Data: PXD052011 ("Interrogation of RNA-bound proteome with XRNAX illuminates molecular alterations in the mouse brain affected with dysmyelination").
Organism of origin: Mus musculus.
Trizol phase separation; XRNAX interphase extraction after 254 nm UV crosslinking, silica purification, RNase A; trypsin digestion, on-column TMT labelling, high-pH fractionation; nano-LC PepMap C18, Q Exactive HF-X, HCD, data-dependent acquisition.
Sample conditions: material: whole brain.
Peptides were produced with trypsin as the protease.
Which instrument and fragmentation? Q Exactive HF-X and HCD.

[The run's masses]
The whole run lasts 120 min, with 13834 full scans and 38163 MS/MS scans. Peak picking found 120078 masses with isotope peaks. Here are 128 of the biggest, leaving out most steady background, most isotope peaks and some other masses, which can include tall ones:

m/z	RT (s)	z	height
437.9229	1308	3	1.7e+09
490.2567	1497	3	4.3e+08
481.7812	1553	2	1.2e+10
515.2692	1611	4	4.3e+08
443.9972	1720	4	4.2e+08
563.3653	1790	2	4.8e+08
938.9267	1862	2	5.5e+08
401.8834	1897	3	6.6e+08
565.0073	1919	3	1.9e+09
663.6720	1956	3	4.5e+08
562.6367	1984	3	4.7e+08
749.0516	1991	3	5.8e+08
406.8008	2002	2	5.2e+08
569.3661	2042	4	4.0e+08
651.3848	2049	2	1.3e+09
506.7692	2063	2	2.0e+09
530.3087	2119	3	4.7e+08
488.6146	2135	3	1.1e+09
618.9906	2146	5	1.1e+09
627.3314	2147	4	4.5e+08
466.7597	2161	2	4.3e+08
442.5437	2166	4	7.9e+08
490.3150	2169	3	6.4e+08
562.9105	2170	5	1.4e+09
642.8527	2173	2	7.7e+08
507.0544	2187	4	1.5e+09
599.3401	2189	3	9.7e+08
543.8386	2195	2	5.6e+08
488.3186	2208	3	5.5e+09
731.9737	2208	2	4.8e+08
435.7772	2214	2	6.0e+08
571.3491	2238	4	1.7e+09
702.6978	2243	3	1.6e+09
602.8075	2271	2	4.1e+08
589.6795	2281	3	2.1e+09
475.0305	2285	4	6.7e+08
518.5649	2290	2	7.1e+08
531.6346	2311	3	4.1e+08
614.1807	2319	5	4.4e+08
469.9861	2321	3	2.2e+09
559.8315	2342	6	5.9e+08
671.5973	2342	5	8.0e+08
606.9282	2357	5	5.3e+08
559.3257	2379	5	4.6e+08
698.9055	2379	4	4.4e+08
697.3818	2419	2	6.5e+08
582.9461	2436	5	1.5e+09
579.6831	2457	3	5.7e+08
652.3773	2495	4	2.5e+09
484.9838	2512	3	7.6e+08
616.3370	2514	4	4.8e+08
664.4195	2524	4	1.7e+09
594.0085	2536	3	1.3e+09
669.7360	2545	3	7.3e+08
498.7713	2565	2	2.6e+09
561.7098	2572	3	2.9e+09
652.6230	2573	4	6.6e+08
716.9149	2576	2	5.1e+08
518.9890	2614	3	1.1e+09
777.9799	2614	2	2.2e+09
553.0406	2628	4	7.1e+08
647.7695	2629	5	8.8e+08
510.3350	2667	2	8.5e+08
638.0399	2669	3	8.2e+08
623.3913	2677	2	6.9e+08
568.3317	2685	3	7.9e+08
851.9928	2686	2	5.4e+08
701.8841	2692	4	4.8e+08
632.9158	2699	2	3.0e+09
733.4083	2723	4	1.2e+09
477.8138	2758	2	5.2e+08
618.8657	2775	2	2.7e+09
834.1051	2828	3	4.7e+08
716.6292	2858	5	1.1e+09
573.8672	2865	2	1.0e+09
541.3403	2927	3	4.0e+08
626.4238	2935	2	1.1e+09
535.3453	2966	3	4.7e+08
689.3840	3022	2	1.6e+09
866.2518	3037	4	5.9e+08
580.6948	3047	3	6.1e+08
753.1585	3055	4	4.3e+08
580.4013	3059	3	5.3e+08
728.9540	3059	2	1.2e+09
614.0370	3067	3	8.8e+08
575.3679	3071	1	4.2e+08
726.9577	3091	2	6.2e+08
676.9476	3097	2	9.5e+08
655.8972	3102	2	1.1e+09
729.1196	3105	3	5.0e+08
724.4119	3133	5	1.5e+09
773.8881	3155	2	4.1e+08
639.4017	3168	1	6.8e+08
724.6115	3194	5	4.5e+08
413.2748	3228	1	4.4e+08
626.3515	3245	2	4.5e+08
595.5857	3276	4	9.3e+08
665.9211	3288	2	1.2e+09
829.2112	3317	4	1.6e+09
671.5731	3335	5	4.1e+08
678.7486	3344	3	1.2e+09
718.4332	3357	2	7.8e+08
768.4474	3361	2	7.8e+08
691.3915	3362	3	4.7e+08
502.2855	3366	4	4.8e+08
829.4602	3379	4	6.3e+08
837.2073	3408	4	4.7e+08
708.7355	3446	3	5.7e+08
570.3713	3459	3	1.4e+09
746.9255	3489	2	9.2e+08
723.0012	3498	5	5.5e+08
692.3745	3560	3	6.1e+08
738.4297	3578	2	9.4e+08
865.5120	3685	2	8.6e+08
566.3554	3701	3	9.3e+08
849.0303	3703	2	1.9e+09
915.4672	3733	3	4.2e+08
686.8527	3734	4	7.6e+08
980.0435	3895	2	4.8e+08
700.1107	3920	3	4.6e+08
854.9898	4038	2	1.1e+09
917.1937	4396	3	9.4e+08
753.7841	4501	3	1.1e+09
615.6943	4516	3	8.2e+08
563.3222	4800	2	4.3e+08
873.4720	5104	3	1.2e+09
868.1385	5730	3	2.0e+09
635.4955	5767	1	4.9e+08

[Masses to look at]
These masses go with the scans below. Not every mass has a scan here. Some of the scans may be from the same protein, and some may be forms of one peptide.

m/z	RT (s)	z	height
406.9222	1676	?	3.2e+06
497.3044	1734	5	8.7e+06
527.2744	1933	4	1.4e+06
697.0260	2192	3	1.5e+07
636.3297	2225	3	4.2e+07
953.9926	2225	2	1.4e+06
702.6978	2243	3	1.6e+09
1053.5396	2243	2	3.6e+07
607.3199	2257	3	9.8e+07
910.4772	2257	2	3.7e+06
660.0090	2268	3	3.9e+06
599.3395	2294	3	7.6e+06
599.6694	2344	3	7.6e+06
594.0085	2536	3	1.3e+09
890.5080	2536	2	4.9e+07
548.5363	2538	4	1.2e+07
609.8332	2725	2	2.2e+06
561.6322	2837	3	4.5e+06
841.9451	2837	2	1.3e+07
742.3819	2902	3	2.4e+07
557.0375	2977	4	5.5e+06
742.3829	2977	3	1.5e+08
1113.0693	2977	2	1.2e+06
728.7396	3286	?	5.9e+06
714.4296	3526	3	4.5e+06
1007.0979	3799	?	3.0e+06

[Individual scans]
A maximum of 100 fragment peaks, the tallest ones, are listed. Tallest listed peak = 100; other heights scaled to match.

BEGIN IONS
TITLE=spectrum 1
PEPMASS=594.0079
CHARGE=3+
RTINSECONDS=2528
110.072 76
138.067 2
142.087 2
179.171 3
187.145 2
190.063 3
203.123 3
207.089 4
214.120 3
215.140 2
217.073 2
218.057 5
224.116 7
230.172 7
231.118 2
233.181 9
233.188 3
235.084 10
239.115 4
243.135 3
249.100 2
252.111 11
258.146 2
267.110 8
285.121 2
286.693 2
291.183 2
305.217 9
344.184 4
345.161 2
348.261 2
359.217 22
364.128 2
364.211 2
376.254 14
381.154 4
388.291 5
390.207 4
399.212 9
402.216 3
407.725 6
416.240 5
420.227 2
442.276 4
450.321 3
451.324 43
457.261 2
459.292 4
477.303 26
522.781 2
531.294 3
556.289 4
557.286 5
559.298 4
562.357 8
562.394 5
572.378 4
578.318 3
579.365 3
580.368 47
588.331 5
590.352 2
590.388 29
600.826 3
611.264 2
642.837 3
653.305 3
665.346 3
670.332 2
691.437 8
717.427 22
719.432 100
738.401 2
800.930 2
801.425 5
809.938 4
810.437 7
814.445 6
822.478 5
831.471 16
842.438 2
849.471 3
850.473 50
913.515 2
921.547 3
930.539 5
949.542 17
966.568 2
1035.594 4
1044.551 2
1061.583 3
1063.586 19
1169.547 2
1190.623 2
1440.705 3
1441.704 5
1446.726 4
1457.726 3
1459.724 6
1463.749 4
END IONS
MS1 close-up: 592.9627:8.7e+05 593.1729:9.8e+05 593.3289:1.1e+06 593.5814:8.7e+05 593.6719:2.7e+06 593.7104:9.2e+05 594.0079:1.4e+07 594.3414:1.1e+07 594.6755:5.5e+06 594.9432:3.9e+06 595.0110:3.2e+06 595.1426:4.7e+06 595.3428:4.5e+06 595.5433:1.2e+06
Best candidate: [TMTpro]-ATLEMVNHEK[TMTpro] - firm
From: Neurofilament medium polypeptide (Nefm, P08553)
Marked peaks:
110.07 imm(H)
187.15 internal TL-CO
203.12 internal MV-CO
214.12 internal VN
215.14 internal TL
224.12 internal NH-CO
231.12 internal MV
239.12 internal HE-CO
243.14 internal LE
249.10 internal HE-H2O
252.11 internal NH
267.11 internal HE
305.22 cleaved tag
344.18 internal TLE
345.16 internal MVN
348.26 a1+
359.22 y3++
376.25 b1+
381.15 internal NHE
407.73 y4-NH3++
416.24 y4++
451.32 y1+
457.26 y5-NH3++
459.29 b2-H2O+
477.30 b2+
522.78 y6-NH3++
531.29 y6++
562.36 y2-H2O+
562.39 a3+
572.38 b3-H2O+
580.37 y2+
588.33 prec-NH3+++
590.39 b3+
600.83 b8++
665.35 b9++
691.44 a4+
717.43 y3+
719.43 b4+
814.45 y4-NH3+
822.48 a5+
831.47 y4+
850.47 b5+
913.52 y5-NH3+
921.55 a6+
930.54 y5+
949.54 b6+
1035.59 a7+
1044.55 y6-NH3+
1061.58 y6+
1063.59 b7+
1190.62 y7+

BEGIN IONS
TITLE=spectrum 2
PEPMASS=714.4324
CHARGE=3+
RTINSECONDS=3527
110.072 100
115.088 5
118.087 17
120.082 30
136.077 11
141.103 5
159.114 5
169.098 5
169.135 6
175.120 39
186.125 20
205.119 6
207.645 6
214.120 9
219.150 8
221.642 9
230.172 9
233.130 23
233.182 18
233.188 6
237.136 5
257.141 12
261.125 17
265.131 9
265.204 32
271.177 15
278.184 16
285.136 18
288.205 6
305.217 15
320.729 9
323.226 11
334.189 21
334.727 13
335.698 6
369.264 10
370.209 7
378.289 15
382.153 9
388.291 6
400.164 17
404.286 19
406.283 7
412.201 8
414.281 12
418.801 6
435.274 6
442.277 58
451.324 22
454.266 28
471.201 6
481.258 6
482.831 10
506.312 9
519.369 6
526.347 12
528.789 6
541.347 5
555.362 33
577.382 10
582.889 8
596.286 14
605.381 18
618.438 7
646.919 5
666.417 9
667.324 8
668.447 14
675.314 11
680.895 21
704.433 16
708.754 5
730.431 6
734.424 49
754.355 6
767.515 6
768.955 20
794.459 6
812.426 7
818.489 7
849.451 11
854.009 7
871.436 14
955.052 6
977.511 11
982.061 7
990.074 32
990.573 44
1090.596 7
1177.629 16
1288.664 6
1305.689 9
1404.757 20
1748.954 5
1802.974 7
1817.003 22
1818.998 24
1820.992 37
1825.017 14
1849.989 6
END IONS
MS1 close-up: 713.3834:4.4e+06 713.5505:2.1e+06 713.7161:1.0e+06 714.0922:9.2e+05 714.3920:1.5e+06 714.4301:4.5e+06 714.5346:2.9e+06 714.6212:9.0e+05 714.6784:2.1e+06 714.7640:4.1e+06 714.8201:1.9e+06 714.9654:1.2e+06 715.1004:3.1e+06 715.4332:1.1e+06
Best candidate: [TMTpro]-K[TMTpro]VQSLQDEVAFLR - firm
From: Neurofilament medium polypeptide (Nefm, P08553)
Marked peaks:
120.08 imm(F)
175.12 y1+
271.18 y2-NH3+
288.21 y2+
305.22 cleaved tag
369.26 b1++
418.80 b2++
435.27 y3+
482.83 b3++
506.31 y4+
526.35 b4++
582.89 b5++
605.38 y5+
646.92 b6++
704.43 b7++
708.75 prec-NH3+++
734.42 y6+
768.96 b8++
818.49 b9++
849.45 y7+
854.01 b10++
977.51 y8+
1090.60 y9+
1177.63 y10+
1288.66 y11-NH3+
1305.69 y11+
1404.76 y12+

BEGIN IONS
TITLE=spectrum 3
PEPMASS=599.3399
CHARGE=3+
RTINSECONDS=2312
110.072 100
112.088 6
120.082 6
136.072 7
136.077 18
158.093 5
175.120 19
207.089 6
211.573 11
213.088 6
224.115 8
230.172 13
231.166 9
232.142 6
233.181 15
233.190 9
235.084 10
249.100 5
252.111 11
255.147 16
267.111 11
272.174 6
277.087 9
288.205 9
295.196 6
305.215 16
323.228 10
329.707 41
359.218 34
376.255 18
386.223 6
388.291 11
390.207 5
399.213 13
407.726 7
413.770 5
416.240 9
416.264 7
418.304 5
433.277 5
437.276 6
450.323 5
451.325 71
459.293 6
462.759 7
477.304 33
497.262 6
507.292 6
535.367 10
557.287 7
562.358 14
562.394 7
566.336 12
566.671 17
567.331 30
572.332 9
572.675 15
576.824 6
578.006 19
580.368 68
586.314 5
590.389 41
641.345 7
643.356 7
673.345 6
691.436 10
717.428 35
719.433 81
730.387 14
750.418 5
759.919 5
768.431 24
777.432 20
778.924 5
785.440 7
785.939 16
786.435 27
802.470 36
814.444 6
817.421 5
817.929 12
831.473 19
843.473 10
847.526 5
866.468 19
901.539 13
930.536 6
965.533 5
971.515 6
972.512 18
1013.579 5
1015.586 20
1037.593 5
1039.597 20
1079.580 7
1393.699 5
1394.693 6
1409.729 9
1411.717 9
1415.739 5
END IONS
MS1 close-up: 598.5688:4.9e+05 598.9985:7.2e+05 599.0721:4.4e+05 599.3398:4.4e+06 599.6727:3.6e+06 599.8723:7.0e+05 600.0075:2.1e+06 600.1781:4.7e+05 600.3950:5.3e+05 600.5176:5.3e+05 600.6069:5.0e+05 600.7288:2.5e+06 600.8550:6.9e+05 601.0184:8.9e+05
Compared with scan 1, the neutral mass is about 16.00 Da heavier. Shared peaks include that scan's b4+, y1+, y2+, y3+, y3++, y4+, y4++ and y5+. Shifted by that mass, divided by the ion's charge: that scan's b5+ to 866.47, b6+ to 965.53, b7+ to 1079.58, b9++ to 673.35.
Best candidate: [TMTpro]-ATLEM[Oxidation]VNHEK[TMTpro] - firm
From: Neurofilament medium polypeptide (Nefm, P08553)
Marked peaks:
110.07 imm(H)
224.12 internal NH-CO
249.10 internal HE-H2O
252.11 internal NH
267.11 internal HE
277.09 internal EM[Oxidation]
305.22 cleaved tag
359.22 y3++
376.26 b1+
407.73 y4-NH3++
416.24 y4++
451.33 y1+
459.29 b2-H2O+
477.30 b2+
562.36 y2-H2O+
562.39 a3+
578.01 prec-CH4SO+++
580.37 y2+
590.39 b3+
673.35 b9++
691.44 a4+
717.43 y3+
719.43 b4+
802.47 b5-CH4SO+
814.44 y4-NH3+
831.47 y4+
866.47 b5+
901.54 b6-CH4SO+
930.54 y5+
965.53 b6+
1013.58 y6-CH4SO+
1015.59 b7-CH4SO+
1079.58 b7+

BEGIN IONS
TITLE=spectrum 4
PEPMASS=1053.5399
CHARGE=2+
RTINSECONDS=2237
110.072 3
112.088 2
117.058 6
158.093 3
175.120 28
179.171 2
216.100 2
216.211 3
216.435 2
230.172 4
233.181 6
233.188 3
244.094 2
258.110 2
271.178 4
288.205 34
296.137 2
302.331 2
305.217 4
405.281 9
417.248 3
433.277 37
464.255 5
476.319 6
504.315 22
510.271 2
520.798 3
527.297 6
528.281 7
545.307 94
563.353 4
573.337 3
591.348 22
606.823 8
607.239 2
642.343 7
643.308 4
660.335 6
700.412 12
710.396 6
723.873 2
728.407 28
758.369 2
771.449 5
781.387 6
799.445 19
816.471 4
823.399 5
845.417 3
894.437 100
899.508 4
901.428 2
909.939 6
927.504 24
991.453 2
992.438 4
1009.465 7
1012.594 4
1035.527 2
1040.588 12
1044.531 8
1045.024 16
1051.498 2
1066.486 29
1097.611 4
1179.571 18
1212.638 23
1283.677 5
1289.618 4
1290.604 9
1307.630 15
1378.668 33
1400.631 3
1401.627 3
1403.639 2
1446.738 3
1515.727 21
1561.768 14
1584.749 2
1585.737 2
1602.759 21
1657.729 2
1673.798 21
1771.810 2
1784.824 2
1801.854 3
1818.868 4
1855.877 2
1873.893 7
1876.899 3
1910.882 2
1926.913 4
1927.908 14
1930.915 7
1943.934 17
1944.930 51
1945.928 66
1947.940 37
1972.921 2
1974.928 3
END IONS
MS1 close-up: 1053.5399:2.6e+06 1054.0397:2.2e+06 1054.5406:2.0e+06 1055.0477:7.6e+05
Best candidate: [TMTpro]-QASHAQLGDAYDQEIR - firm
From: Neurofilament medium polypeptide (Nefm, P08553)
Marked peaks:
110.07 imm(H)
112.09 imm(R-NH3)
158.09 y1-NH3+
175.12 y1+
216.10 internal DQ-CO
244.09 internal DQ
258.11 internal QE
271.18 y2-NH3+
288.21 y2+
296.14 internal ASH
305.22 cleaved tag
405.28 a1+
417.25 y3+
433.28 b1+
476.32 a2+
504.32 b2+
527.30 y4-H2O+
528.28 y4-NH3+
545.31 y4+
563.35 a3+
573.34 b3-H2O+
591.35 b3+
606.82 b9++
642.34 b10++
643.31 y5-NH3+
660.34 y5+
700.41 a4+
710.40 b4-H2O+
723.87 b11++
728.41 b4+
758.37 y13++
771.45 a5+
781.39 b12++
799.45 b5+
823.40 y6+
845.42 b13++
894.44 y7+
899.51 a6+
901.43 b14-NH3++
909.94 b14++
927.50 b6+
991.45 y8-H2O+
992.44 y8-NH3+
1009.47 y8+
1012.59 a7+
1040.59 b7+
1044.53 prec-H2O++
1045.02 prec-NH3++
1066.49 y9+
1097.61 b8+
1179.57 y10+
1212.64 b9+
1283.68 b10+
1289.62 y11-H2O+
1290.60 y11-NH3+
1307.63 y11+
1378.67 y12+
1446.74 b11+
1515.73 y13+
1561.77 b12+
1584.75 y14-H2O+
1585.74 y14-NH3+
1602.76 y14+
1673.80 y15+
1801.85 b14-NH3+
1818.87 b14+

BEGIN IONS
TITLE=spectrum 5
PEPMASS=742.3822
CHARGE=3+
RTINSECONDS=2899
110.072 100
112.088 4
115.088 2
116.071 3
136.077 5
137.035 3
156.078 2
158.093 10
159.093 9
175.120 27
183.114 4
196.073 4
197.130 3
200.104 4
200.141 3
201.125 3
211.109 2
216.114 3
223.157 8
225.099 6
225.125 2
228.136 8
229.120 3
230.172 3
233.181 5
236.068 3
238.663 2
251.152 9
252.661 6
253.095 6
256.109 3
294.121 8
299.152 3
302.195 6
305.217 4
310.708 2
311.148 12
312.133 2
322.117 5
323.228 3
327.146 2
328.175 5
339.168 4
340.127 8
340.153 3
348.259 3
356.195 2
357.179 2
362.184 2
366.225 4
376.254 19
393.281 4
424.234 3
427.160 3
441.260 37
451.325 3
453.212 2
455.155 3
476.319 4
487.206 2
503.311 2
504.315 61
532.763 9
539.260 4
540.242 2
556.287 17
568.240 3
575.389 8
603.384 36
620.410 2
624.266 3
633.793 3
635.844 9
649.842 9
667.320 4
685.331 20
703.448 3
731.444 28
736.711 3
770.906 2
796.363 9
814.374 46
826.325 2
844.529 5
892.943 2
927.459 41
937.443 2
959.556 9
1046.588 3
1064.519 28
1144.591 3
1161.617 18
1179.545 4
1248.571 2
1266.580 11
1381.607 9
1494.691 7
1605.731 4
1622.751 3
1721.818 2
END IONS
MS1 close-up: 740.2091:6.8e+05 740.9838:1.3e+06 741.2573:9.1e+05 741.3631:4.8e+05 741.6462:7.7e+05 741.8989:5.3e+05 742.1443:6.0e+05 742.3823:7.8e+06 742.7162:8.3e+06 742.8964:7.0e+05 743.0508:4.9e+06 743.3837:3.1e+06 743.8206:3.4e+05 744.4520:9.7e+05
Best candidate: [TMTpro]-AQVQLDSDHLEEDIH[Oxidation]R - good
From: Neurofilament medium polypeptide (Nefm, P08553)
Marked peaks:
110.07 imm(H)
112.09 imm(R-NH3)
156.08 y2-NH3++
158.09 y1-NH3+
175.12 y1+
200.14 internal QV-CO
201.13 internal LD-CO
223.16 internal HL-CO
225.10 internal DH-CO
228.14 internal QV
229.12 internal LD
251.15 internal HL
253.10 internal DH
305.22 cleaved tag
311.15 y2-NH3+
322.12 internal SDH-H2O
328.18 y2+
340.13 internal SDH
348.26 a1+
356.20 internal QVQ
357.18 internal QLD
376.25 b1+
424.23 y3-NH3+
441.26 y3+
453.21 internal SDHL
455.16 internal DSDH
476.32 a2+
487.21 internal LEED
504.32 b2+
532.76 y8++
539.26 y4-NH3+
556.29 y4+
575.39 a3+
603.38 b3+
633.79 y10++
649.84 b9++
667.32 y5-H2O+
685.33 y5+
703.45 a4+
731.44 b4+
736.71 prec-NH3+++
770.91 b11++
796.36 y6-H2O+
814.37 y6+
844.53 b5+
892.94 b13++
927.46 y7+
959.56 b6+
1046.59 b7+
1064.52 y8+
1144.59 b8-NH3+
1161.62 b8+
1179.55 y9+
1248.57 y10-H2O+
1266.58 y10+
1381.61 y11+
1494.69 y12+
1605.73 y13-NH3+
1622.75 y13+
1721.82 y14+

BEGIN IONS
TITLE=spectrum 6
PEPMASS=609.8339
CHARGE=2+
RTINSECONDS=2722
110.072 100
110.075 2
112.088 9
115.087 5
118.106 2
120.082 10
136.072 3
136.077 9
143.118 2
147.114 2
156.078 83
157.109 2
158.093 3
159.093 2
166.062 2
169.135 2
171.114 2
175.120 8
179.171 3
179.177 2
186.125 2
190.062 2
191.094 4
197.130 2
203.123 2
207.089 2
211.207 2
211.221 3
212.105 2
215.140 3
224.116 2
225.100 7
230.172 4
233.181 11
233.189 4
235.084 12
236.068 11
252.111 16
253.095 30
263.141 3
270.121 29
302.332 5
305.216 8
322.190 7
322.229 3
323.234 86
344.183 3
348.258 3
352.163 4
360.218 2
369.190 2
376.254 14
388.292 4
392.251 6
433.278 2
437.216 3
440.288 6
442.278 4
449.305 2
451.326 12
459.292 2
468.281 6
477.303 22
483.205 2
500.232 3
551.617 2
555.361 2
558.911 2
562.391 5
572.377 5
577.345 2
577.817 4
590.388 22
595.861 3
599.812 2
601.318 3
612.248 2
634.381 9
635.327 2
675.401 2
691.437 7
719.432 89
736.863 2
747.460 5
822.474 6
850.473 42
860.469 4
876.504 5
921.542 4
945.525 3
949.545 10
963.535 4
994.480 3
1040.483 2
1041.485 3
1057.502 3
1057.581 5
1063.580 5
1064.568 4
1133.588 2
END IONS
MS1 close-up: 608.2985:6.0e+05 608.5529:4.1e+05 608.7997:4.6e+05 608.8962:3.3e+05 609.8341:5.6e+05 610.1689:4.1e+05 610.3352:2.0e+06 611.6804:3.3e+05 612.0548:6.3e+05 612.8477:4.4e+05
Relative to scan 1, the neutral mass is about 561.35 Da lighter. Shared peaks include scan 1's b1+, b2+, b3+, b4+, b5+, b6+ and b7+. Moved by the same mass: that scan's y3+ to 156.08 (y1+ here), y4+ to 270.12 (y2+ here), y5+ to 369.19 (y3+ here), y6+ to 500.23 (y4+ here).
Best candidate: [TMTpro]-ATLEMVNH - firm
From: Neurofilament medium polypeptide (Nefm, P08553)
Marked peaks:
110.07 imm(H)
156.08 y1+
197.13 internal TL-H2O
215.14 internal TL
252.11 y2-H2O+
253.10 y2-NH3+
270.12 y2+
305.22 cleaved tag
344.18 internal TLE
348.26 a1+
352.16 y3-NH3+
369.19 y3+
376.25 b1+
449.31 a2+
459.29 b2-H2O+
477.30 b2+
483.21 y4-NH3+
500.23 y4+
562.39 a3+
572.38 b3-H2O+
590.39 b3+
601.32 prec-NH3++
612.25 y5-NH3+
691.44 a4+
719.43 b4+
822.47 a5+
850.47 b5+
921.54 a6+
949.55 b6+
1063.58 b7+

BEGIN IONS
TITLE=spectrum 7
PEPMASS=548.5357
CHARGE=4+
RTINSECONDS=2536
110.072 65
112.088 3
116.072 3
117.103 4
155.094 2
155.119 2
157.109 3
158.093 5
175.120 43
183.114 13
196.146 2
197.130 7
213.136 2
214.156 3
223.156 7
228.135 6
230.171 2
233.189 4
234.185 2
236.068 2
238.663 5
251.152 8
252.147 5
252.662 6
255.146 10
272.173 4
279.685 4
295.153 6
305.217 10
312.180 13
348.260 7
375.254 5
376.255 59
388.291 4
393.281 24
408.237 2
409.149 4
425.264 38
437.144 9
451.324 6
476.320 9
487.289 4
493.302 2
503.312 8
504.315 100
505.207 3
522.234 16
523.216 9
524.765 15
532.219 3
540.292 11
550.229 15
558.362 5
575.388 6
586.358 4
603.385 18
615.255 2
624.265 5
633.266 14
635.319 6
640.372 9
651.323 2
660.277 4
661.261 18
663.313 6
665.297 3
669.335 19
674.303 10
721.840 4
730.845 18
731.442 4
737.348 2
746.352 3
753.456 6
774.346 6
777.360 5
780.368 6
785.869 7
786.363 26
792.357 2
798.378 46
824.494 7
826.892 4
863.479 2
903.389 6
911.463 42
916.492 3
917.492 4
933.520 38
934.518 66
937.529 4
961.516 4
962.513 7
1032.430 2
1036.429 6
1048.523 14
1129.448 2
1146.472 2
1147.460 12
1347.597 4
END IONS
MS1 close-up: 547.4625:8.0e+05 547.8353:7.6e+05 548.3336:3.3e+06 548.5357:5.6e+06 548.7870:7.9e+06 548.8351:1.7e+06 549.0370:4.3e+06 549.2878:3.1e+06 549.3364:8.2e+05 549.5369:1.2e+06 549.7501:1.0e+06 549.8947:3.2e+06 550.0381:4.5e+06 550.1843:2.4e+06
Best candidate: [TMTpro]-AQVQLD[Dehydrated]SDHLEEDIHR - speculative; [TMTpro]-AQVQLDSD[Dehydrated]HLEEDIHR - speculative; [TMTpro]-AQVQLDS[Dehydrated]DHLEEDIHR - speculative
The site of the modification is ambiguous.
From: Neurofilament medium polypeptide (Nefm, P08553)
Marked peaks (best match):
110.07 imm(H)
112.09 imm(R-NH3)
157.11 y1-H2O+
158.09 y1-NH3+
175.12 y1+
213.14 y3++
223.16 internal HL-CO
228.14 internal QV
251.15 internal HL
295.15 y2-NH3+
305.22 cleaved tag
312.18 y2+
348.26 a1+
376.26 b1+
408.24 y3-NH3+
425.26 y3+
437.14 internal D[Dehydrated]SDH
476.32 a2+
487.29 b2-NH3+
504.32 b2+
524.77 y8++
540.29 y4+
575.39 a3+
586.36 b3-NH3+
603.39 b3+
651.32 y5-H2O+
665.30 y11-H2O++
669.34 y5+
674.30 y11++
721.84 y12-H2O++
730.85 y12++
731.44 b4+
780.37 y6-H2O+
785.87 y13-H2O++
786.36 y13-NH3++
798.38 y6+
911.46 y7+
1048.52 y8+
1347.60 y11+

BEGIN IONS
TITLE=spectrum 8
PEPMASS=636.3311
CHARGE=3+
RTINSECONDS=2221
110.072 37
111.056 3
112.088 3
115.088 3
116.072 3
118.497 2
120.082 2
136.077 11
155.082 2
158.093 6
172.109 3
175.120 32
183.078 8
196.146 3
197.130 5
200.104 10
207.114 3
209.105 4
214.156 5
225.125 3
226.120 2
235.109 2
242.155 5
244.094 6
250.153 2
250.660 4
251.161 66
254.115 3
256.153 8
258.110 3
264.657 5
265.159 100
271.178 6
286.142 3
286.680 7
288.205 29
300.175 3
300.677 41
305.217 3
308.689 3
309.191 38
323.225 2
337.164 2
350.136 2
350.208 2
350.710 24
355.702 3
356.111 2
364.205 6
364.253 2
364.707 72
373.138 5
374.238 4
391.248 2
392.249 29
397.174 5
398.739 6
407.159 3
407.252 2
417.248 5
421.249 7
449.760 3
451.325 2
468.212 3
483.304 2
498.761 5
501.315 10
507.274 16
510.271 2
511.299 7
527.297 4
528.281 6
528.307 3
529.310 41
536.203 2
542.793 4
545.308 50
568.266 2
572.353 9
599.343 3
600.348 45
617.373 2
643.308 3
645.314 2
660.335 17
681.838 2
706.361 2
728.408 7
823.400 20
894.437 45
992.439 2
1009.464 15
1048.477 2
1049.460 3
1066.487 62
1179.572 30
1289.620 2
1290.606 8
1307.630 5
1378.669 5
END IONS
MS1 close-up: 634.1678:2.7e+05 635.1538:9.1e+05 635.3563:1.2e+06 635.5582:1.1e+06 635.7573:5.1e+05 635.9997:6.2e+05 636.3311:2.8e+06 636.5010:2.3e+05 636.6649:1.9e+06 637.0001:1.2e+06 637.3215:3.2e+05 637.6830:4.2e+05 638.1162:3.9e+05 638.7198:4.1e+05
Compared with scan 4, this peptide measures about 199.09 Da lighter. The peaks in common include that scan's y5+, y6+, y7+, y8+, y9+, y10+, y11+ and y12+. Moved by the same mass, divided by the ion's charge: that scan's b3+ to 392.25 (b1+ here), b4+ to 529.31 (b2+ here), b5+ to 600.35 (b3+ here), b6+ to 728.41 (b4+ here), b9++ to 507.27 (b7++ here).
Best candidate: [TMTpro]-SHAQLGDAYDQEIR - firm
From: Neurofilament medium polypeptide (Nefm, P08553)
Marked peaks:
110.07 imm(H)
112.09 imm(R-NH3)
136.08 imm(Y)
158.09 y1-NH3+
172.11 internal AQ-CO
175.12 y1+
200.10 internal AQ
207.11 internal AY-CO
209.11 internal HA
235.11 internal AY
244.09 internal DQ
256.15 b2-H2O++
258.11 internal QE
265.16 b2++
271.18 y2-NH3+
286.14 internal LGD
288.21 y2+
300.68 b3++
305.22 cleaved tag
337.16 internal HAQ
350.14 internal DAY
355.70 b4-H2O++
364.25 a1+
364.71 b4++
373.14 internal DQE
392.25 b1+
407.16 internal YDQ
417.25 y3+
421.25 b5++
449.76 b6++
498.76 b7-NH3++
501.32 a2+
507.27 b7++
511.30 b2-H2O+
527.30 y4-H2O+
528.28 y4-NH3+
529.31 b2+
536.20 internal YDQE
542.79 b8++
545.31 y4+
572.35 a3+
600.35 b3+
643.31 y5-NH3+
645.31 y11-H2O++
660.34 y5+
681.84 b10++
728.41 b4+
823.40 y6+
894.44 y7+
992.44 y8-NH3+
1009.46 y8+
1048.48 y9-H2O+
1049.46 y9-NH3+
1066.49 y9+
1179.57 y10+
1289.62 y11-H2O+
1290.61 y11-NH3+
1307.63 y11+
1378.67 y12+

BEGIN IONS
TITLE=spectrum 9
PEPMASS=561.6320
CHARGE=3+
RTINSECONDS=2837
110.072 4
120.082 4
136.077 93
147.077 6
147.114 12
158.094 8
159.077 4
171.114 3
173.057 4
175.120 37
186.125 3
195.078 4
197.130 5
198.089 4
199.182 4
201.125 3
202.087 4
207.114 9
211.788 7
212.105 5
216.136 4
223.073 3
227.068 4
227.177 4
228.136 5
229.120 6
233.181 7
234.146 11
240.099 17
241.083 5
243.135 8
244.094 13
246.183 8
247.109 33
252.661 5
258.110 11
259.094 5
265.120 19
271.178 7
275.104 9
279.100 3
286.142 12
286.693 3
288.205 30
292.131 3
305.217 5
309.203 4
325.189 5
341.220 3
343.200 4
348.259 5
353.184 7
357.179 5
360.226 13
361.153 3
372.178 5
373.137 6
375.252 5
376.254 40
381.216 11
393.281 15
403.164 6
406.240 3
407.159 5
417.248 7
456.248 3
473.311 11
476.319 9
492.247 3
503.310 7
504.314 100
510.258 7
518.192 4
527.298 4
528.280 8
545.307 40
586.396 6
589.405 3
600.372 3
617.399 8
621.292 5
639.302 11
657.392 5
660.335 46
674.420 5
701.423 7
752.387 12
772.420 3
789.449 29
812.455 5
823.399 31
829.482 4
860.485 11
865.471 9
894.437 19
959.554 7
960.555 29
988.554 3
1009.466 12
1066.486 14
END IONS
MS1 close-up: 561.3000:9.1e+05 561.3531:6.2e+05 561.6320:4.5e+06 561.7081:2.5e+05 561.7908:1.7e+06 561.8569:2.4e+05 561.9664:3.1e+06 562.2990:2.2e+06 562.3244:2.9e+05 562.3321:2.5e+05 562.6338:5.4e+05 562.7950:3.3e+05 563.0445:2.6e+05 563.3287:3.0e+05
Compared with scan 8, this peptide measures about 224.10 Da lighter. Shared peaks include that scan's y2+, y3+, y4+, y5+, y6+, y7+, y8+ and y9+. Shifted by that mass: that scan's b3+ to 376.25 (b1+ here), b4+ to 504.31 (b2+ here).
Best candidate: [TMTpro]-AQLGDAYDQEIR - firm
From: Neurofilament medium polypeptide (Nefm, P08553)
Marked peaks:
136.08 imm(Y)
158.09 y1-NH3+
171.11 internal LG
173.06 internal GD
175.12 y1+
240.10 internal QE-H2O
243.14 internal EI
244.09 internal DQ
258.11 internal QE
271.18 y2-NH3+
279.10 internal YD
286.14 internal LGD
288.21 y2+
305.22 cleaved tag
348.26 a1+
357.18 internal LGDA
373.14 internal DQE
376.25 b1+
407.16 internal YDQ
417.25 y3+
476.32 a2+
504.31 b2+
527.30 y4-H2O+
528.28 y4-NH3+
545.31 y4+
589.41 a3+
600.37 b3-NH3+
617.40 b3+
657.39 b4-NH3+
660.34 y5+
674.42 b4+
772.42 b5-NH3+
789.45 b5+
823.40 y6+
860.49 b6+
894.44 y7+
1009.47 y8+
1066.49 y9+

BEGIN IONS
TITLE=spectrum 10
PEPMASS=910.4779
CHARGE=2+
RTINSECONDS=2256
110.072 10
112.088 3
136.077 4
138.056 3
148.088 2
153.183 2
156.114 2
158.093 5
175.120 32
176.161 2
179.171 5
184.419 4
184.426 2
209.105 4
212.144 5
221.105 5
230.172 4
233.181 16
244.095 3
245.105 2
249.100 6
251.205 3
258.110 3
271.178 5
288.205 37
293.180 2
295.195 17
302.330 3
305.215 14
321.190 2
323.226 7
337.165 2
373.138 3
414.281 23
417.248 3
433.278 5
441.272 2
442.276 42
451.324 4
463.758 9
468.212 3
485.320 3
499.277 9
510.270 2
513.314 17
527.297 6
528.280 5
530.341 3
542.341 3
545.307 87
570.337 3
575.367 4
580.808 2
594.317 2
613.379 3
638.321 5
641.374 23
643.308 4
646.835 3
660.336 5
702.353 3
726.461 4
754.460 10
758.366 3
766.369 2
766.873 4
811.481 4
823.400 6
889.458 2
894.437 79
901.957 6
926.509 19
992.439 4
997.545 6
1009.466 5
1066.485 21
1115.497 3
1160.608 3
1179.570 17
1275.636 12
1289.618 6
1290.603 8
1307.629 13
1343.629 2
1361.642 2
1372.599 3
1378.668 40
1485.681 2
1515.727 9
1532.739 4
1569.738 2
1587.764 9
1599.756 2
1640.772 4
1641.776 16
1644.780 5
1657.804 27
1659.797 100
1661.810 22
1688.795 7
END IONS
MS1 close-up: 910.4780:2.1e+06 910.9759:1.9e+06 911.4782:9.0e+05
Compared with scan 8, the neutral mass is about 87.03 Da lighter. Recurring here: scan 8's y5+, y6+, y7+, y8+, y9+, y10+, y11+ and y12+. Moved by the same mass, divided by the ion's charge: scan 8's b2+ to 442.28 (b1+ here), b3+ to 513.31 (b2+ here), b4+ to 641.37 (b3+ here), b7++ to 463.76 (b6++ here), b8++ to 499.28 (b7++ here).
Best candidate: [TMTpro]-HAQLGDAYDQEIR - firm
From: Neurofilament medium polypeptide (Nefm, P08553)
Marked peaks:
110.07 imm(H)
112.09 imm(R-NH3)
136.08 imm(Y)
158.09 y1-NH3+
175.12 y1+
244.10 internal DQ
258.11 internal QE
271.18 y2-NH3+
288.21 y2+
305.22 cleaved tag
373.14 internal DQE
414.28 a1+
417.25 y3+
442.28 b1+
463.76 b6++
485.32 a2+
499.28 b7++
513.31 b2+
527.30 y4-H2O+
528.28 y4-NH3+
545.31 y4+
580.81 b8++
613.38 a3+
638.32 b9++
641.37 b3+
643.31 y5-NH3+
660.34 y5+
702.35 b10++
726.46 a4+
754.46 b4+
758.37 b11-NH3++
766.87 b11++
811.48 b5+
823.40 y6+
894.44 y7+
901.96 prec-NH3++
926.51 b6+
992.44 y8-NH3+
997.55 b7+
1009.47 y8+
1066.49 y9+
1160.61 b8+
1179.57 y10+
1275.64 b9+
1289.62 y11-H2O+
1290.60 y11-NH3+
1307.63 y11+
1361.64 y12-NH3+
1378.67 y12+
1532.74 b11+

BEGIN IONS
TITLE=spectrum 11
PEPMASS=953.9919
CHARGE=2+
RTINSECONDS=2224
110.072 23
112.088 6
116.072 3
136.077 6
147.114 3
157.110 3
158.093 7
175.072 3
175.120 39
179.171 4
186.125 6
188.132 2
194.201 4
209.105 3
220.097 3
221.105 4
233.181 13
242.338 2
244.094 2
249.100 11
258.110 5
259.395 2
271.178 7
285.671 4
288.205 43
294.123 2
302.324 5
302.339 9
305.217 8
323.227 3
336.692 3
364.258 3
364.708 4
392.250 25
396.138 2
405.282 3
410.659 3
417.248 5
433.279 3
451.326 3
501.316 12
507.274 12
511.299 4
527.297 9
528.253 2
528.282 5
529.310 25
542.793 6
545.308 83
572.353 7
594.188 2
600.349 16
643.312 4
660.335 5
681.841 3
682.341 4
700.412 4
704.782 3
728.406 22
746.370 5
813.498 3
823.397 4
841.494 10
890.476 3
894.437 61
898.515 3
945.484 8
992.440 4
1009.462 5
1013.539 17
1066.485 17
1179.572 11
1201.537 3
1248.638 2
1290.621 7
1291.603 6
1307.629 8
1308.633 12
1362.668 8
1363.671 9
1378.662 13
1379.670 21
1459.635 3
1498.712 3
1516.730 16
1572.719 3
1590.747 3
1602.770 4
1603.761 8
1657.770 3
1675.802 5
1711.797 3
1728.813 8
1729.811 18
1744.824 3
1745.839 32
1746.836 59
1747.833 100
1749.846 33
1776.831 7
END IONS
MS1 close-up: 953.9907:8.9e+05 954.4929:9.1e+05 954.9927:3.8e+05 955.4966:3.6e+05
The same neutral mass as scan 8, at another charge and at about the same time. The peaks in common include scan 8's y5+, y6+, y7+, y8+, y9+, y10+, y11+ and y12+.
Best candidate: [TMTpro]-SHAQLGDAYDQEIR - firm
From: Neurofilament medium polypeptide (Nefm, P08553)
Marked peaks:
110.07 imm(H)
112.09 imm(R-NH3)
136.08 imm(Y)
157.11 y1-H2O+
158.09 y1-NH3+
175.12 y1+
209.11 internal HA
244.09 internal DQ
258.11 internal QE
271.18 y2-NH3+
288.21 y2+
305.22 cleaved tag
364.26 a1+
392.25 b1+
417.25 y3+
501.32 a2+
507.27 b7++
511.30 b2-H2O+
527.30 y4-H2O+
528.28 y4-NH3+
529.31 b2+
542.79 b8++
545.31 y4+
572.35 a3+
600.35 b3+
643.31 y5-NH3+
660.34 y5+
681.84 b10++
682.34 b10++ iso1
700.41 a4+
728.41 b4+
813.50 a5+
823.40 y6+
841.49 b5+
894.44 y7+
898.52 b6+
945.48 prec-NH3++
992.44 y8-NH3+
1009.46 y8+
1013.54 b7+
1066.49 y9+
1179.57 y10+
1307.63 y11+
1308.63 y11+ iso1
1362.67 b10+
1363.67 b10+ iso1
1378.66 y12+
1498.71 y13-NH3+

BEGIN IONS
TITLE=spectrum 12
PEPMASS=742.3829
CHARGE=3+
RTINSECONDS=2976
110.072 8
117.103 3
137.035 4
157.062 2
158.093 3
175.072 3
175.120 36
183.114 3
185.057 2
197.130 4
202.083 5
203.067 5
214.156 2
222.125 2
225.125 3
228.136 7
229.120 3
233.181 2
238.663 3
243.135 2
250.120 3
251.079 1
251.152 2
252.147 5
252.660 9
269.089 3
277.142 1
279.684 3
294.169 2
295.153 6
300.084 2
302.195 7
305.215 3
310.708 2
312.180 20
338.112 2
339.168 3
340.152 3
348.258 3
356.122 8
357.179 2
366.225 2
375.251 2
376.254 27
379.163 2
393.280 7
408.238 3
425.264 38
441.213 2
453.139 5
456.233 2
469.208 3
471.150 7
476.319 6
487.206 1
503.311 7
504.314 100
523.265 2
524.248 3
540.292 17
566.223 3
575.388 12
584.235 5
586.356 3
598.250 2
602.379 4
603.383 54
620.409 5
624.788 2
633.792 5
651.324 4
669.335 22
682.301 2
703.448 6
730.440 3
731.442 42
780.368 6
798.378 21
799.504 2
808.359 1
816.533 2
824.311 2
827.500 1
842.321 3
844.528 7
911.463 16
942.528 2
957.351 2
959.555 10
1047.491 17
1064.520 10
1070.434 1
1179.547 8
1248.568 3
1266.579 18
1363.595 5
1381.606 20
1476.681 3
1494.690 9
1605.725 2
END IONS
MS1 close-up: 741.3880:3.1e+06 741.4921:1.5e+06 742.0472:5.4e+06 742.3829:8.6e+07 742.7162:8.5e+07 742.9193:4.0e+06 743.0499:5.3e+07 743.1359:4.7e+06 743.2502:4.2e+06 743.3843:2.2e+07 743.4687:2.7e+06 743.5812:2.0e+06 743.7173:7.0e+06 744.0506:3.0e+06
The same precursor as scan 5. A modification may sit on another residue here, which would move the fragments between the two sites. Recurring here: scan 5's b6+, y1+, y8+, y9+, y10+, y10++, y11+ and y12+.
Best candidate: [TMTpro]-AQVQLDSDH[Oxidation]LEEDIHR - good
From: Neurofilament medium polypeptide (Nefm, P08553)
Marked peaks:
110.07 imm(H)
158.09 y1-NH3+
175.07 internal DS-CO
175.12 y1+
185.06 internal DS-H2O
203.07 internal DS
225.13 internal LE-H2O
228.14 internal QV
229.12 internal LD
243.14 internal LE
251.15 internal IH
269.09 internal DH[Oxidation]
294.17 y2-H2O+
295.15 y2-NH3+
305.22 cleaved tag
312.18 y2+
338.11 internal SDH[Oxidation]-H2O
348.26 a1+
356.12 internal SDH[Oxidation]
357.18 internal QLD
376.25 b1+
408.24 y3-NH3+
425.26 y3+
456.23 y7++
469.21 internal SDH[Oxidation]L
471.15 internal DSDH[Oxidation]
476.32 a2+
487.21 internal LEED
504.31 b2+
523.27 y4-NH3+
524.25 y8-NH3++
540.29 y4+
575.39 a3+
586.36 b3-NH3+
603.38 b3+
624.79 y10-H2O++
633.79 y10++
651.32 y5-H2O+
669.34 y5+
682.30 y11-H2O++
703.45 a4+
731.44 b4+
780.37 y6-H2O+
798.38 y6+
816.53 a5+
827.50 b5-NH3+
844.53 b5+
911.46 y7+
942.53 b6-NH3+
959.56 b6+
1047.49 y8-NH3+
1064.52 y8+
1179.55 y9+
1248.57 y10-H2O+
1266.58 y10+
1363.60 y11-H2O+
1381.61 y11+
1476.68 y12-H2O+
1494.69 y12+
1605.73 y13-NH3+

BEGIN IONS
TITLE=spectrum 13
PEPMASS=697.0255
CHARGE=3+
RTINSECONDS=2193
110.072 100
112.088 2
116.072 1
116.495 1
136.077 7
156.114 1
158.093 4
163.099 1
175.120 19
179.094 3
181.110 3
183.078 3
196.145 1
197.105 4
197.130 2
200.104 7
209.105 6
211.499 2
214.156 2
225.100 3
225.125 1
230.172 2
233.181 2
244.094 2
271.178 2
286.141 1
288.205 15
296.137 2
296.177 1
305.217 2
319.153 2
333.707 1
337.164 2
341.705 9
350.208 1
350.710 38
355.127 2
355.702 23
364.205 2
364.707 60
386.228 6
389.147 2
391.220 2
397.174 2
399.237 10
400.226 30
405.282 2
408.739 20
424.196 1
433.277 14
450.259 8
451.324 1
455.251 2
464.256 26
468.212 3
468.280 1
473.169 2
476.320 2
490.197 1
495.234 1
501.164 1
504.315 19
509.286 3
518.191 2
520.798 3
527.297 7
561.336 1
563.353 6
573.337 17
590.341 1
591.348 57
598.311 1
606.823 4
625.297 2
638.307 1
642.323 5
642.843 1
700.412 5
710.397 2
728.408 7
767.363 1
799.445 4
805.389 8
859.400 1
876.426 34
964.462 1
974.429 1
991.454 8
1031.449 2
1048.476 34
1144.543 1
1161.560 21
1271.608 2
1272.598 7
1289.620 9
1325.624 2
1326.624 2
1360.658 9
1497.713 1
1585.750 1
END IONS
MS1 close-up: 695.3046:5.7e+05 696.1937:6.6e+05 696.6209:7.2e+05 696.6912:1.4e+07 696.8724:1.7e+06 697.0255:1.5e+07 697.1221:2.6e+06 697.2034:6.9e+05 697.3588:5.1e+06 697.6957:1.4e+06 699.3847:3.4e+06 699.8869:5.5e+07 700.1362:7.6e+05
Best candidate: [TMTpro]-QASHAQLGDAYDQ[Ammonia-loss]EIR - tentative
From: Neurofilament medium polypeptide (Nefm, P08553), if the peptide is right
Marked peaks:
110.07 imm(H)
112.09 imm(R-NH3)
136.08 imm(Y)
158.09 y1-NH3+
175.12 y1+
181.11 internal HA-CO
197.11 internal SH-CO
200.10 internal AQ
209.11 internal HA
225.10 internal SH
244.09 internal GDA
271.18 y2-NH3+
286.14 internal LGD
288.21 y2+
296.14 internal ASH
305.22 cleaved tag
337.16 internal HAQ
355.70 b4-H2O++
364.71 b4++
391.22 b5-H2O++
399.24 y3-H2O+
400.23 b5++
405.28 a1+
424.20 internal SHAQ
433.28 b1+
455.25 b6-H2O++
464.26 b6++
476.32 a2+
504.32 b2+
520.80 b7++
563.35 a3+
573.34 b3-H2O+
591.35 b3+
598.31 b9-NH3++
606.82 b9++
625.30 y5-H2O+
700.41 a4+
710.40 b4-H2O+
728.41 b4+
799.45 b5+
859.40 y7-H2O+
974.43 y8-H2O+
1031.45 y9-H2O+
1144.54 y10-H2O+
1272.60 y11-H2O+
1585.75 y14+

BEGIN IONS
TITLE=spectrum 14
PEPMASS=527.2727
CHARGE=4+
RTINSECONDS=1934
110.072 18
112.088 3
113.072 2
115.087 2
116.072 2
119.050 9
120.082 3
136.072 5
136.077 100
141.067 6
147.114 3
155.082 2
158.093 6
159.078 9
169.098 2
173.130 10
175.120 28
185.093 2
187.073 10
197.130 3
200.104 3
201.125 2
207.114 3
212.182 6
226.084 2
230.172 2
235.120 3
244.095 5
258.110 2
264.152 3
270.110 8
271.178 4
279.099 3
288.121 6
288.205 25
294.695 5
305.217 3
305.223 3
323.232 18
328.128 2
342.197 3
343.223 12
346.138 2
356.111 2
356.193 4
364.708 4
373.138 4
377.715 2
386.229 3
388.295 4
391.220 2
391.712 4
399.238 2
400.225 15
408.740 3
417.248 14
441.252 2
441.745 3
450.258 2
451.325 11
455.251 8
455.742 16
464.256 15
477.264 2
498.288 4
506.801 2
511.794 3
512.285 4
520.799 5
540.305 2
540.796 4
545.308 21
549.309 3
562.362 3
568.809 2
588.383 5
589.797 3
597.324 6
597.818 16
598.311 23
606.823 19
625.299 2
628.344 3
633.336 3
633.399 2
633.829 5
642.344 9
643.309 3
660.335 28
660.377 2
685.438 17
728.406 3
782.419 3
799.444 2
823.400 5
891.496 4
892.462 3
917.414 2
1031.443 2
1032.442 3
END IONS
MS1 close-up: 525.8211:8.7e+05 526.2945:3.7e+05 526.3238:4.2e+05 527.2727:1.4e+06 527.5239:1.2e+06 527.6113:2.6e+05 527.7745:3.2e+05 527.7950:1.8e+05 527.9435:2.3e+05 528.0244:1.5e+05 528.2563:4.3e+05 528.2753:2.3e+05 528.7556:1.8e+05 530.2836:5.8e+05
Same neutral mass as scan 4, in a different charge state, but 5 min earlier. Shared peaks include that scan's b9++, b10++, y1+, y2+, y3+, y4+, y5+ and y6+.
Best candidate: [TMTpro]-QASHAQLGDAYDQEIR - firm
From: Neurofilament medium polypeptide (Nefm, P08553)
Marked peaks:
110.07 imm(H)
112.09 imm(R-NH3)
136.08 imm(Y)
141.07 internal AS-H2O
158.09 y1-NH3+
159.08 internal AS
175.12 y1+
187.07 internal DA
200.10 internal AQ
244.10 internal DQ
258.11 internal QE
264.15 y4-H2O++
271.18 y2-NH3+
279.10 internal YD
288.21 y2+
305.22 cleaved tag
356.19 b4-NH3++
364.71 b4++
373.14 internal DQE
391.22 b5-H2O++
391.71 b5-NH3++
399.24 y3-H2O+
400.23 b5++
417.25 y3+
455.25 b6-H2O++
455.74 b6-NH3++
464.26 b6++
511.79 b7-H2O++
512.29 b7-NH3++
520.80 b7++
540.31 b8-H2O++
540.80 b8-NH3++
545.31 y4+
549.31 b8++
597.82 b9-H2O++
598.31 b9-NH3++
606.82 b9++
633.34 b10-H2O++
633.83 b10-NH3++
642.34 b10++
643.31 y5-NH3+
660.34 y5+
728.41 b4+
782.42 b5-NH3+
799.44 b5+
823.40 y6+

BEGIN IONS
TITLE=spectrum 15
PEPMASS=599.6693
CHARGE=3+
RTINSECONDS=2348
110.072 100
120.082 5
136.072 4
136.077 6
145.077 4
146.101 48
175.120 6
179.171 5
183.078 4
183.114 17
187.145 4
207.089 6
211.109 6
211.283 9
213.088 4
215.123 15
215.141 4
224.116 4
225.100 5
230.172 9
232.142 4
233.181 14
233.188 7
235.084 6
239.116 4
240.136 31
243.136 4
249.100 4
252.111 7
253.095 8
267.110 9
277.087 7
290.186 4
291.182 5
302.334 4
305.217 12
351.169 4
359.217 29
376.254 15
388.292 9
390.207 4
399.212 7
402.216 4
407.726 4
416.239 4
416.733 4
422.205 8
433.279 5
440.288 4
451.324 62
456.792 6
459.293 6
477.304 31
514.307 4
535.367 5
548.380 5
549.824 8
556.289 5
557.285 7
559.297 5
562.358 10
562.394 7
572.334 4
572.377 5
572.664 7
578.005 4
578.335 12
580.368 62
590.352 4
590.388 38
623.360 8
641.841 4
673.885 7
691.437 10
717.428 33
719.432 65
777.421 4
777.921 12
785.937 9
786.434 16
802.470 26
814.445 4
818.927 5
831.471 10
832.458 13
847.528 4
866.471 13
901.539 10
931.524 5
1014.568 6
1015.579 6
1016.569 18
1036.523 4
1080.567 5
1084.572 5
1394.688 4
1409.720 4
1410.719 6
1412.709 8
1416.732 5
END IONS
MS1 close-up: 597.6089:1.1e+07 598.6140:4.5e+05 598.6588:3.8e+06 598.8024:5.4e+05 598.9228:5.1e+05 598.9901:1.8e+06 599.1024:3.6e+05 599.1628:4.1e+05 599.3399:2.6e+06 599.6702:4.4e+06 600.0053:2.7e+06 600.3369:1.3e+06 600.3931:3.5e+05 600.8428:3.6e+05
Compared with scan 3, this peptide measures about 0.99 Da heavier. Shared peaks include scan 3's b2+, b3+, b4+, b5+, y1+, y2+, y3+ and y3++. Shifted by that mass, divided by the ion's charge: scan 3's b7+ to 1080.57, y4+ to 832.46, y4++ to 416.73, y5+ to 931.52.
Best candidate: [TMTpro]-ATLEM[Oxidation]VN[Deamidated]HEK[TMTpro] - firm
From: Neurofilament medium polypeptide (Nefm, P08553)
Marked peaks:
110.07 imm(H)
187.15 internal TL-CO
215.14 internal TL
225.10 internal N[Deamidated]H-CO
239.12 internal HE-CO
243.14 internal LE
249.10 internal HE-H2O
253.10 internal N[Deamidated]H
267.11 internal HE
277.09 internal EM[Oxidation]
305.22 cleaved tag
359.22 y3++
376.25 b1+
407.73 y4-H2O++
416.73 y4++
451.32 y1+
459.29 b2-H2O+
477.30 b2+
562.36 y2-H2O+
562.39 a3+
572.38 b3-H2O+
578.34 prec-CH4SO+++
580.37 y2+
590.39 b3+
691.44 a4+
717.43 y3+
719.43 b4+
802.47 b5-CH4SO+
814.45 y4-H2O+
832.46 y4+
866.47 b5+
901.54 b6-CH4SO+
931.52 y5+
1014.57 y6-CH4SO+
1015.58 y6-CH4SO+ iso1
1016.57 b7-CH4SO+
1080.57 b7+

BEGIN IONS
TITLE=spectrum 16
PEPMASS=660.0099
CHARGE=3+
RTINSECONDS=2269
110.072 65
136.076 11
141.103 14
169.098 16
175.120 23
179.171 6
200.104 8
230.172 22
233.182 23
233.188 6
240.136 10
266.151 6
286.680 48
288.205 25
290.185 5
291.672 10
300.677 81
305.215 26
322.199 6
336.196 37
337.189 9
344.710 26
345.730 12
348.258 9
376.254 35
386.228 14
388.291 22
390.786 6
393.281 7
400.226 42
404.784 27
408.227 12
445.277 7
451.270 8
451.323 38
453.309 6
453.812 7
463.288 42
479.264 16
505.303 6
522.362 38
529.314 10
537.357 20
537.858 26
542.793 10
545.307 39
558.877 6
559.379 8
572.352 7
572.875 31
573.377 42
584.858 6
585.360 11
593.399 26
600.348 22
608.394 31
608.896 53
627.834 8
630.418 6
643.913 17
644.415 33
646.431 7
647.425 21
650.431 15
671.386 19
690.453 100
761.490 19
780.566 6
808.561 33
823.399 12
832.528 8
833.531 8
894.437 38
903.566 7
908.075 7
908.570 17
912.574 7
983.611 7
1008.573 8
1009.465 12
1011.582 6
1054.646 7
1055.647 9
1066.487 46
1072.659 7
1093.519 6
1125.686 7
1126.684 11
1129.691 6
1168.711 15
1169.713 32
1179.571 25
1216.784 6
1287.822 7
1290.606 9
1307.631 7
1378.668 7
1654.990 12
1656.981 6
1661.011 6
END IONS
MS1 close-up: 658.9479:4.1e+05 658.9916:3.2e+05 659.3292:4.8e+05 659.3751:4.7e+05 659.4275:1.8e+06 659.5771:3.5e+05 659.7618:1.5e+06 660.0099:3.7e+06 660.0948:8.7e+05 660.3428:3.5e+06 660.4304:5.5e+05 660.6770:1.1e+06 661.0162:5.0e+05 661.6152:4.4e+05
Against scan 8, this peptide measures about 71.04 Da heavier. The peaks in common include that scan's y4+, y6+, y7+, y8+, y9+, y10+, y11+ and y12+. Moved by the same mass, divided by the ion's charge: scan 8's b1+ to 463.29 (b2+ here), b2+ to 600.35 (b3+ here), b2++ to 300.68 (b3++ here), b3+ to 671.39 (b4+ here), b3++ to 336.20 (b4++ here).
Best candidate: [TMTpro]-ASHAQLGDAYDQEIR - firm
From: Neurofilament medium polypeptide (Nefm, P08553)
Marked peaks:
110.07 imm(H)
136.08 imm(Y)
175.12 y1+
288.21 y2+
291.67 b3-H2O++
300.68 b3++
305.22 cleaved tag
336.20 b4++
348.26 a1+
376.25 b1+
400.23 b5++
445.28 b2-H2O+
463.29 b2+
542.79 b8++
545.31 y4+
572.35 a3+
600.35 b3+
671.39 b4+
823.40 y6+
894.44 y7+
1009.47 y8+
1066.49 y9+
1179.57 y10+
1290.61 y11-NH3+
1307.63 y11+
1378.67 y12+

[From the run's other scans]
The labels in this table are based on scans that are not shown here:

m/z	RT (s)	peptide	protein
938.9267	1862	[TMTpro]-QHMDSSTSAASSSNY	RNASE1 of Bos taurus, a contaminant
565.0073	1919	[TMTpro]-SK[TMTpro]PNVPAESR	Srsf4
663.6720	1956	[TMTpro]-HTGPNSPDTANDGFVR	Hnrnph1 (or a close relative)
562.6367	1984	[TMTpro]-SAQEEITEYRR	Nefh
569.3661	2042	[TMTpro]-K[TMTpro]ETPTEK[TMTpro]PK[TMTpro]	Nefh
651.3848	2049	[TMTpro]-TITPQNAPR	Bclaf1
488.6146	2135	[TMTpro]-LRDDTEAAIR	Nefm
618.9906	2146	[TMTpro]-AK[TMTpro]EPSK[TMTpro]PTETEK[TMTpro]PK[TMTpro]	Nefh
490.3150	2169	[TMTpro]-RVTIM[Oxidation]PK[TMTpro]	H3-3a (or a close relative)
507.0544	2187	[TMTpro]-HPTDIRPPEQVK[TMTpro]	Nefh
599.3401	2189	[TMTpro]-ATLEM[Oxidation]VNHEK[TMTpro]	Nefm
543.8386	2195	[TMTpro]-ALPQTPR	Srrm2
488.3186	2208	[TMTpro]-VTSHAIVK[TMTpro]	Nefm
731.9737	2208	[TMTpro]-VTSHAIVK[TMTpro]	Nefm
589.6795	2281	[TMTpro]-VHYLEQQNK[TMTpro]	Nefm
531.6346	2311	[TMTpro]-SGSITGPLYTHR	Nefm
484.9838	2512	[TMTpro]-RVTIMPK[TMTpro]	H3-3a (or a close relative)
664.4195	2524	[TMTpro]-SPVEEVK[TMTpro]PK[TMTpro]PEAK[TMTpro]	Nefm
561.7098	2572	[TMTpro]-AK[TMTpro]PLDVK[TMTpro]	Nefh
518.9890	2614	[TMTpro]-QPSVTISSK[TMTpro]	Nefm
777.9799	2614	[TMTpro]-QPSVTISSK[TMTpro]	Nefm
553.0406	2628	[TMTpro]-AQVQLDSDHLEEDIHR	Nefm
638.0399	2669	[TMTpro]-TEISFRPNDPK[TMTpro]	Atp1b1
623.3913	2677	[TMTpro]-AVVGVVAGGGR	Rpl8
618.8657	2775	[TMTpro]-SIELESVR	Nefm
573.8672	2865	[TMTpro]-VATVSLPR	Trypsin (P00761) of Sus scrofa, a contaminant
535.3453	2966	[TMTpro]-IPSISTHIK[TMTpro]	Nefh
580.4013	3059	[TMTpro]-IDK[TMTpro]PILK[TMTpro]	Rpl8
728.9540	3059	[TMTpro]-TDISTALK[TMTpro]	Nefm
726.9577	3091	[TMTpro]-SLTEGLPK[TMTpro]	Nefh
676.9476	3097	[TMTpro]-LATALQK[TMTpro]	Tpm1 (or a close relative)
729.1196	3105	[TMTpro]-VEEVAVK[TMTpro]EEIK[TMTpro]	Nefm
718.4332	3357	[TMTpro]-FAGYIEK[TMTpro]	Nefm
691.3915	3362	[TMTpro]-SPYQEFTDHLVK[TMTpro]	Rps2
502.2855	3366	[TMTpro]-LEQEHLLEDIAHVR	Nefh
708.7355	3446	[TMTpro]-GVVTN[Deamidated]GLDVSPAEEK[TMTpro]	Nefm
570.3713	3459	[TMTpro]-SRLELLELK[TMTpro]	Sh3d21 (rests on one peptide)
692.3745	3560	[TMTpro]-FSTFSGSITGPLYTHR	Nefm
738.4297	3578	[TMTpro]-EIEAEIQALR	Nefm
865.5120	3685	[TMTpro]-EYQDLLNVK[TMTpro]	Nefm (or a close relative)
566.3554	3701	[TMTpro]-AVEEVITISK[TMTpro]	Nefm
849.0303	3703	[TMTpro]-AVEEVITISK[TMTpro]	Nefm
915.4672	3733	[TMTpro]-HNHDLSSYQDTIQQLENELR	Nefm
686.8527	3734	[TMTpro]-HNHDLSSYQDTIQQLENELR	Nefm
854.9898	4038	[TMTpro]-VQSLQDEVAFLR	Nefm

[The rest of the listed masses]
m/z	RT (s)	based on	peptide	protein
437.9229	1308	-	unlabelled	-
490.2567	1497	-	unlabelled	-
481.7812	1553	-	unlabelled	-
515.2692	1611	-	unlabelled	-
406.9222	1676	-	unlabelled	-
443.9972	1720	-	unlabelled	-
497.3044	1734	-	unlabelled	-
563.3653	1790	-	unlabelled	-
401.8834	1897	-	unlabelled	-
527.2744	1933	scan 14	[TMTpro]-QASHAQLGDAYDQEIR	Nefm
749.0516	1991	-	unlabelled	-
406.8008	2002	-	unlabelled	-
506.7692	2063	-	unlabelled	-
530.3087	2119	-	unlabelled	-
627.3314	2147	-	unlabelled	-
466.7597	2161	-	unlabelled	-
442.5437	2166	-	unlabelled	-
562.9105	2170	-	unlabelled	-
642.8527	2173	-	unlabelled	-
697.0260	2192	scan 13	[TMTpro]-QASHAQLGDAYDQ[Ammonia-loss]EIR (only a guess)	Nefm, if the peptide is right
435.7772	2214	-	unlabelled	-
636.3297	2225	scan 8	[TMTpro]-SHAQLGDAYDQEIR	Nefm
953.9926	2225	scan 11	[TMTpro]-SHAQLGDAYDQEIR	Nefm
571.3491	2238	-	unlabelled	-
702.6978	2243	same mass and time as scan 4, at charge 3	[TMTpro]-QASHAQLGDAYDQEIR	Nefm
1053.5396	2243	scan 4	[TMTpro]-QASHAQLGDAYDQEIR	Nefm
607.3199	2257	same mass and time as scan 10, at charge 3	[TMTpro]-HAQLGDAYDQEIR	Nefm
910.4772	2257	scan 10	[TMTpro]-HAQLGDAYDQEIR	Nefm
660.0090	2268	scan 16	[TMTpro]-ASHAQLGDAYDQEIR	Nefm
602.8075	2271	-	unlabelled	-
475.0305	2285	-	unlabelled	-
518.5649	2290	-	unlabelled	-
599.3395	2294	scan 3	[TMTpro]-ATLEM[Oxidation]VNHEK[TMTpro]	Nefm
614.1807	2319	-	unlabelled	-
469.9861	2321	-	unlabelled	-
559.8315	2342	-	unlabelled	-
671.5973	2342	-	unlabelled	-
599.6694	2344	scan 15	[TMTpro]-ATLEM[Oxidation]VN[Deamidated]HEK[TMTpro]	Nefm
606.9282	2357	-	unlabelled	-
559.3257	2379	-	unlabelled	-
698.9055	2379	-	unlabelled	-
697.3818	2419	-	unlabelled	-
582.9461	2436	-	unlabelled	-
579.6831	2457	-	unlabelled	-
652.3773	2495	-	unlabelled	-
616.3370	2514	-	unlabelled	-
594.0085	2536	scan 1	[TMTpro]-ATLEMVNHEK[TMTpro]	Nefm
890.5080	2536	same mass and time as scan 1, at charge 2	[TMTpro]-ATLEMVNHEK[TMTpro]	Nefm
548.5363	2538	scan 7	[TMTpro]-AQVQLD[Dehydrated]SDHLEEDIHR (site uncertain)	Nefm
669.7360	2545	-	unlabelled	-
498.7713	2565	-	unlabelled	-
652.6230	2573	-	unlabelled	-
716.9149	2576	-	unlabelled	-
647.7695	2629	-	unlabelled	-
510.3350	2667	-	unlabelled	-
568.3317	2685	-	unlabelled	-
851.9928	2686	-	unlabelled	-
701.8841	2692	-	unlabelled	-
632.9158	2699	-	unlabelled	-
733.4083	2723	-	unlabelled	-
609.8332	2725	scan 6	[TMTpro]-ATLEMVNH	Nefm
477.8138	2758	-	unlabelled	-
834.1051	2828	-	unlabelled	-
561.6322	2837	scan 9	[TMTpro]-AQLGDAYDQEIR	Nefm
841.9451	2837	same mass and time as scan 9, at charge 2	[TMTpro]-AQLGDAYDQEIR	Nefm
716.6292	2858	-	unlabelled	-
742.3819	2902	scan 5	[TMTpro]-AQVQLDSDHLEEDIH[Oxidation]R	Nefm
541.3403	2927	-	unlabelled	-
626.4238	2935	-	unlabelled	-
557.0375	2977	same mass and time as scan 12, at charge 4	[TMTpro]-AQVQLDSDH[Oxidation]LEEDIHR	Nefm
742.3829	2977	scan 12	[TMTpro]-AQVQLDSDH[Oxidation]LEEDIHR	Nefm
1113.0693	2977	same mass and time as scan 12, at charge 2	[TMTpro]-AQVQLDSDH[Oxidation]LEEDIHR	Nefm
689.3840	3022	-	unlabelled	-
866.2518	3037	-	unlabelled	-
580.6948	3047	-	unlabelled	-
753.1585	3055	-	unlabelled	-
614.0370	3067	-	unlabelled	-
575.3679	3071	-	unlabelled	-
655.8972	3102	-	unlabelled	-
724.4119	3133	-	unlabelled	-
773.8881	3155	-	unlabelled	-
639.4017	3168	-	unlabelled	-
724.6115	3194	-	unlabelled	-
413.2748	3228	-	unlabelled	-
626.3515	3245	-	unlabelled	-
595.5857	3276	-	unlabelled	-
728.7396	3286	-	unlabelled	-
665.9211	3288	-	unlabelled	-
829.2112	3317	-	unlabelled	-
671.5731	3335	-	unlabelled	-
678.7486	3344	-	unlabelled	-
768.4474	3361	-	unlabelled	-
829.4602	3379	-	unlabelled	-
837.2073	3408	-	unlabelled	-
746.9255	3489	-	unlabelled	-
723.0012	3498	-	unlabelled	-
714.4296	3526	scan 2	[TMTpro]-K[TMTpro]VQSLQDEVAFLR	Nefm
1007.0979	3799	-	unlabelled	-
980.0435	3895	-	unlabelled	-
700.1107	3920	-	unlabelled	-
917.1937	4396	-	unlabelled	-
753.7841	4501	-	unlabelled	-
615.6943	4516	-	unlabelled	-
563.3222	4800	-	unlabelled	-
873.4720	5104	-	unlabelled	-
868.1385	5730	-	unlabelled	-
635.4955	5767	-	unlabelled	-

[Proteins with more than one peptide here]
- Scans 1, 2, 3, 4, 5, 6, 7, 8, 9, 10, 11, 12, 14, 15 and 16: 9 peptides of Neurofilament medium polypeptide (Nefm, P08553). These scans cover residues 138-153, 157-182 and 221-233 of its 848 residues. Scan 13 may belong here too.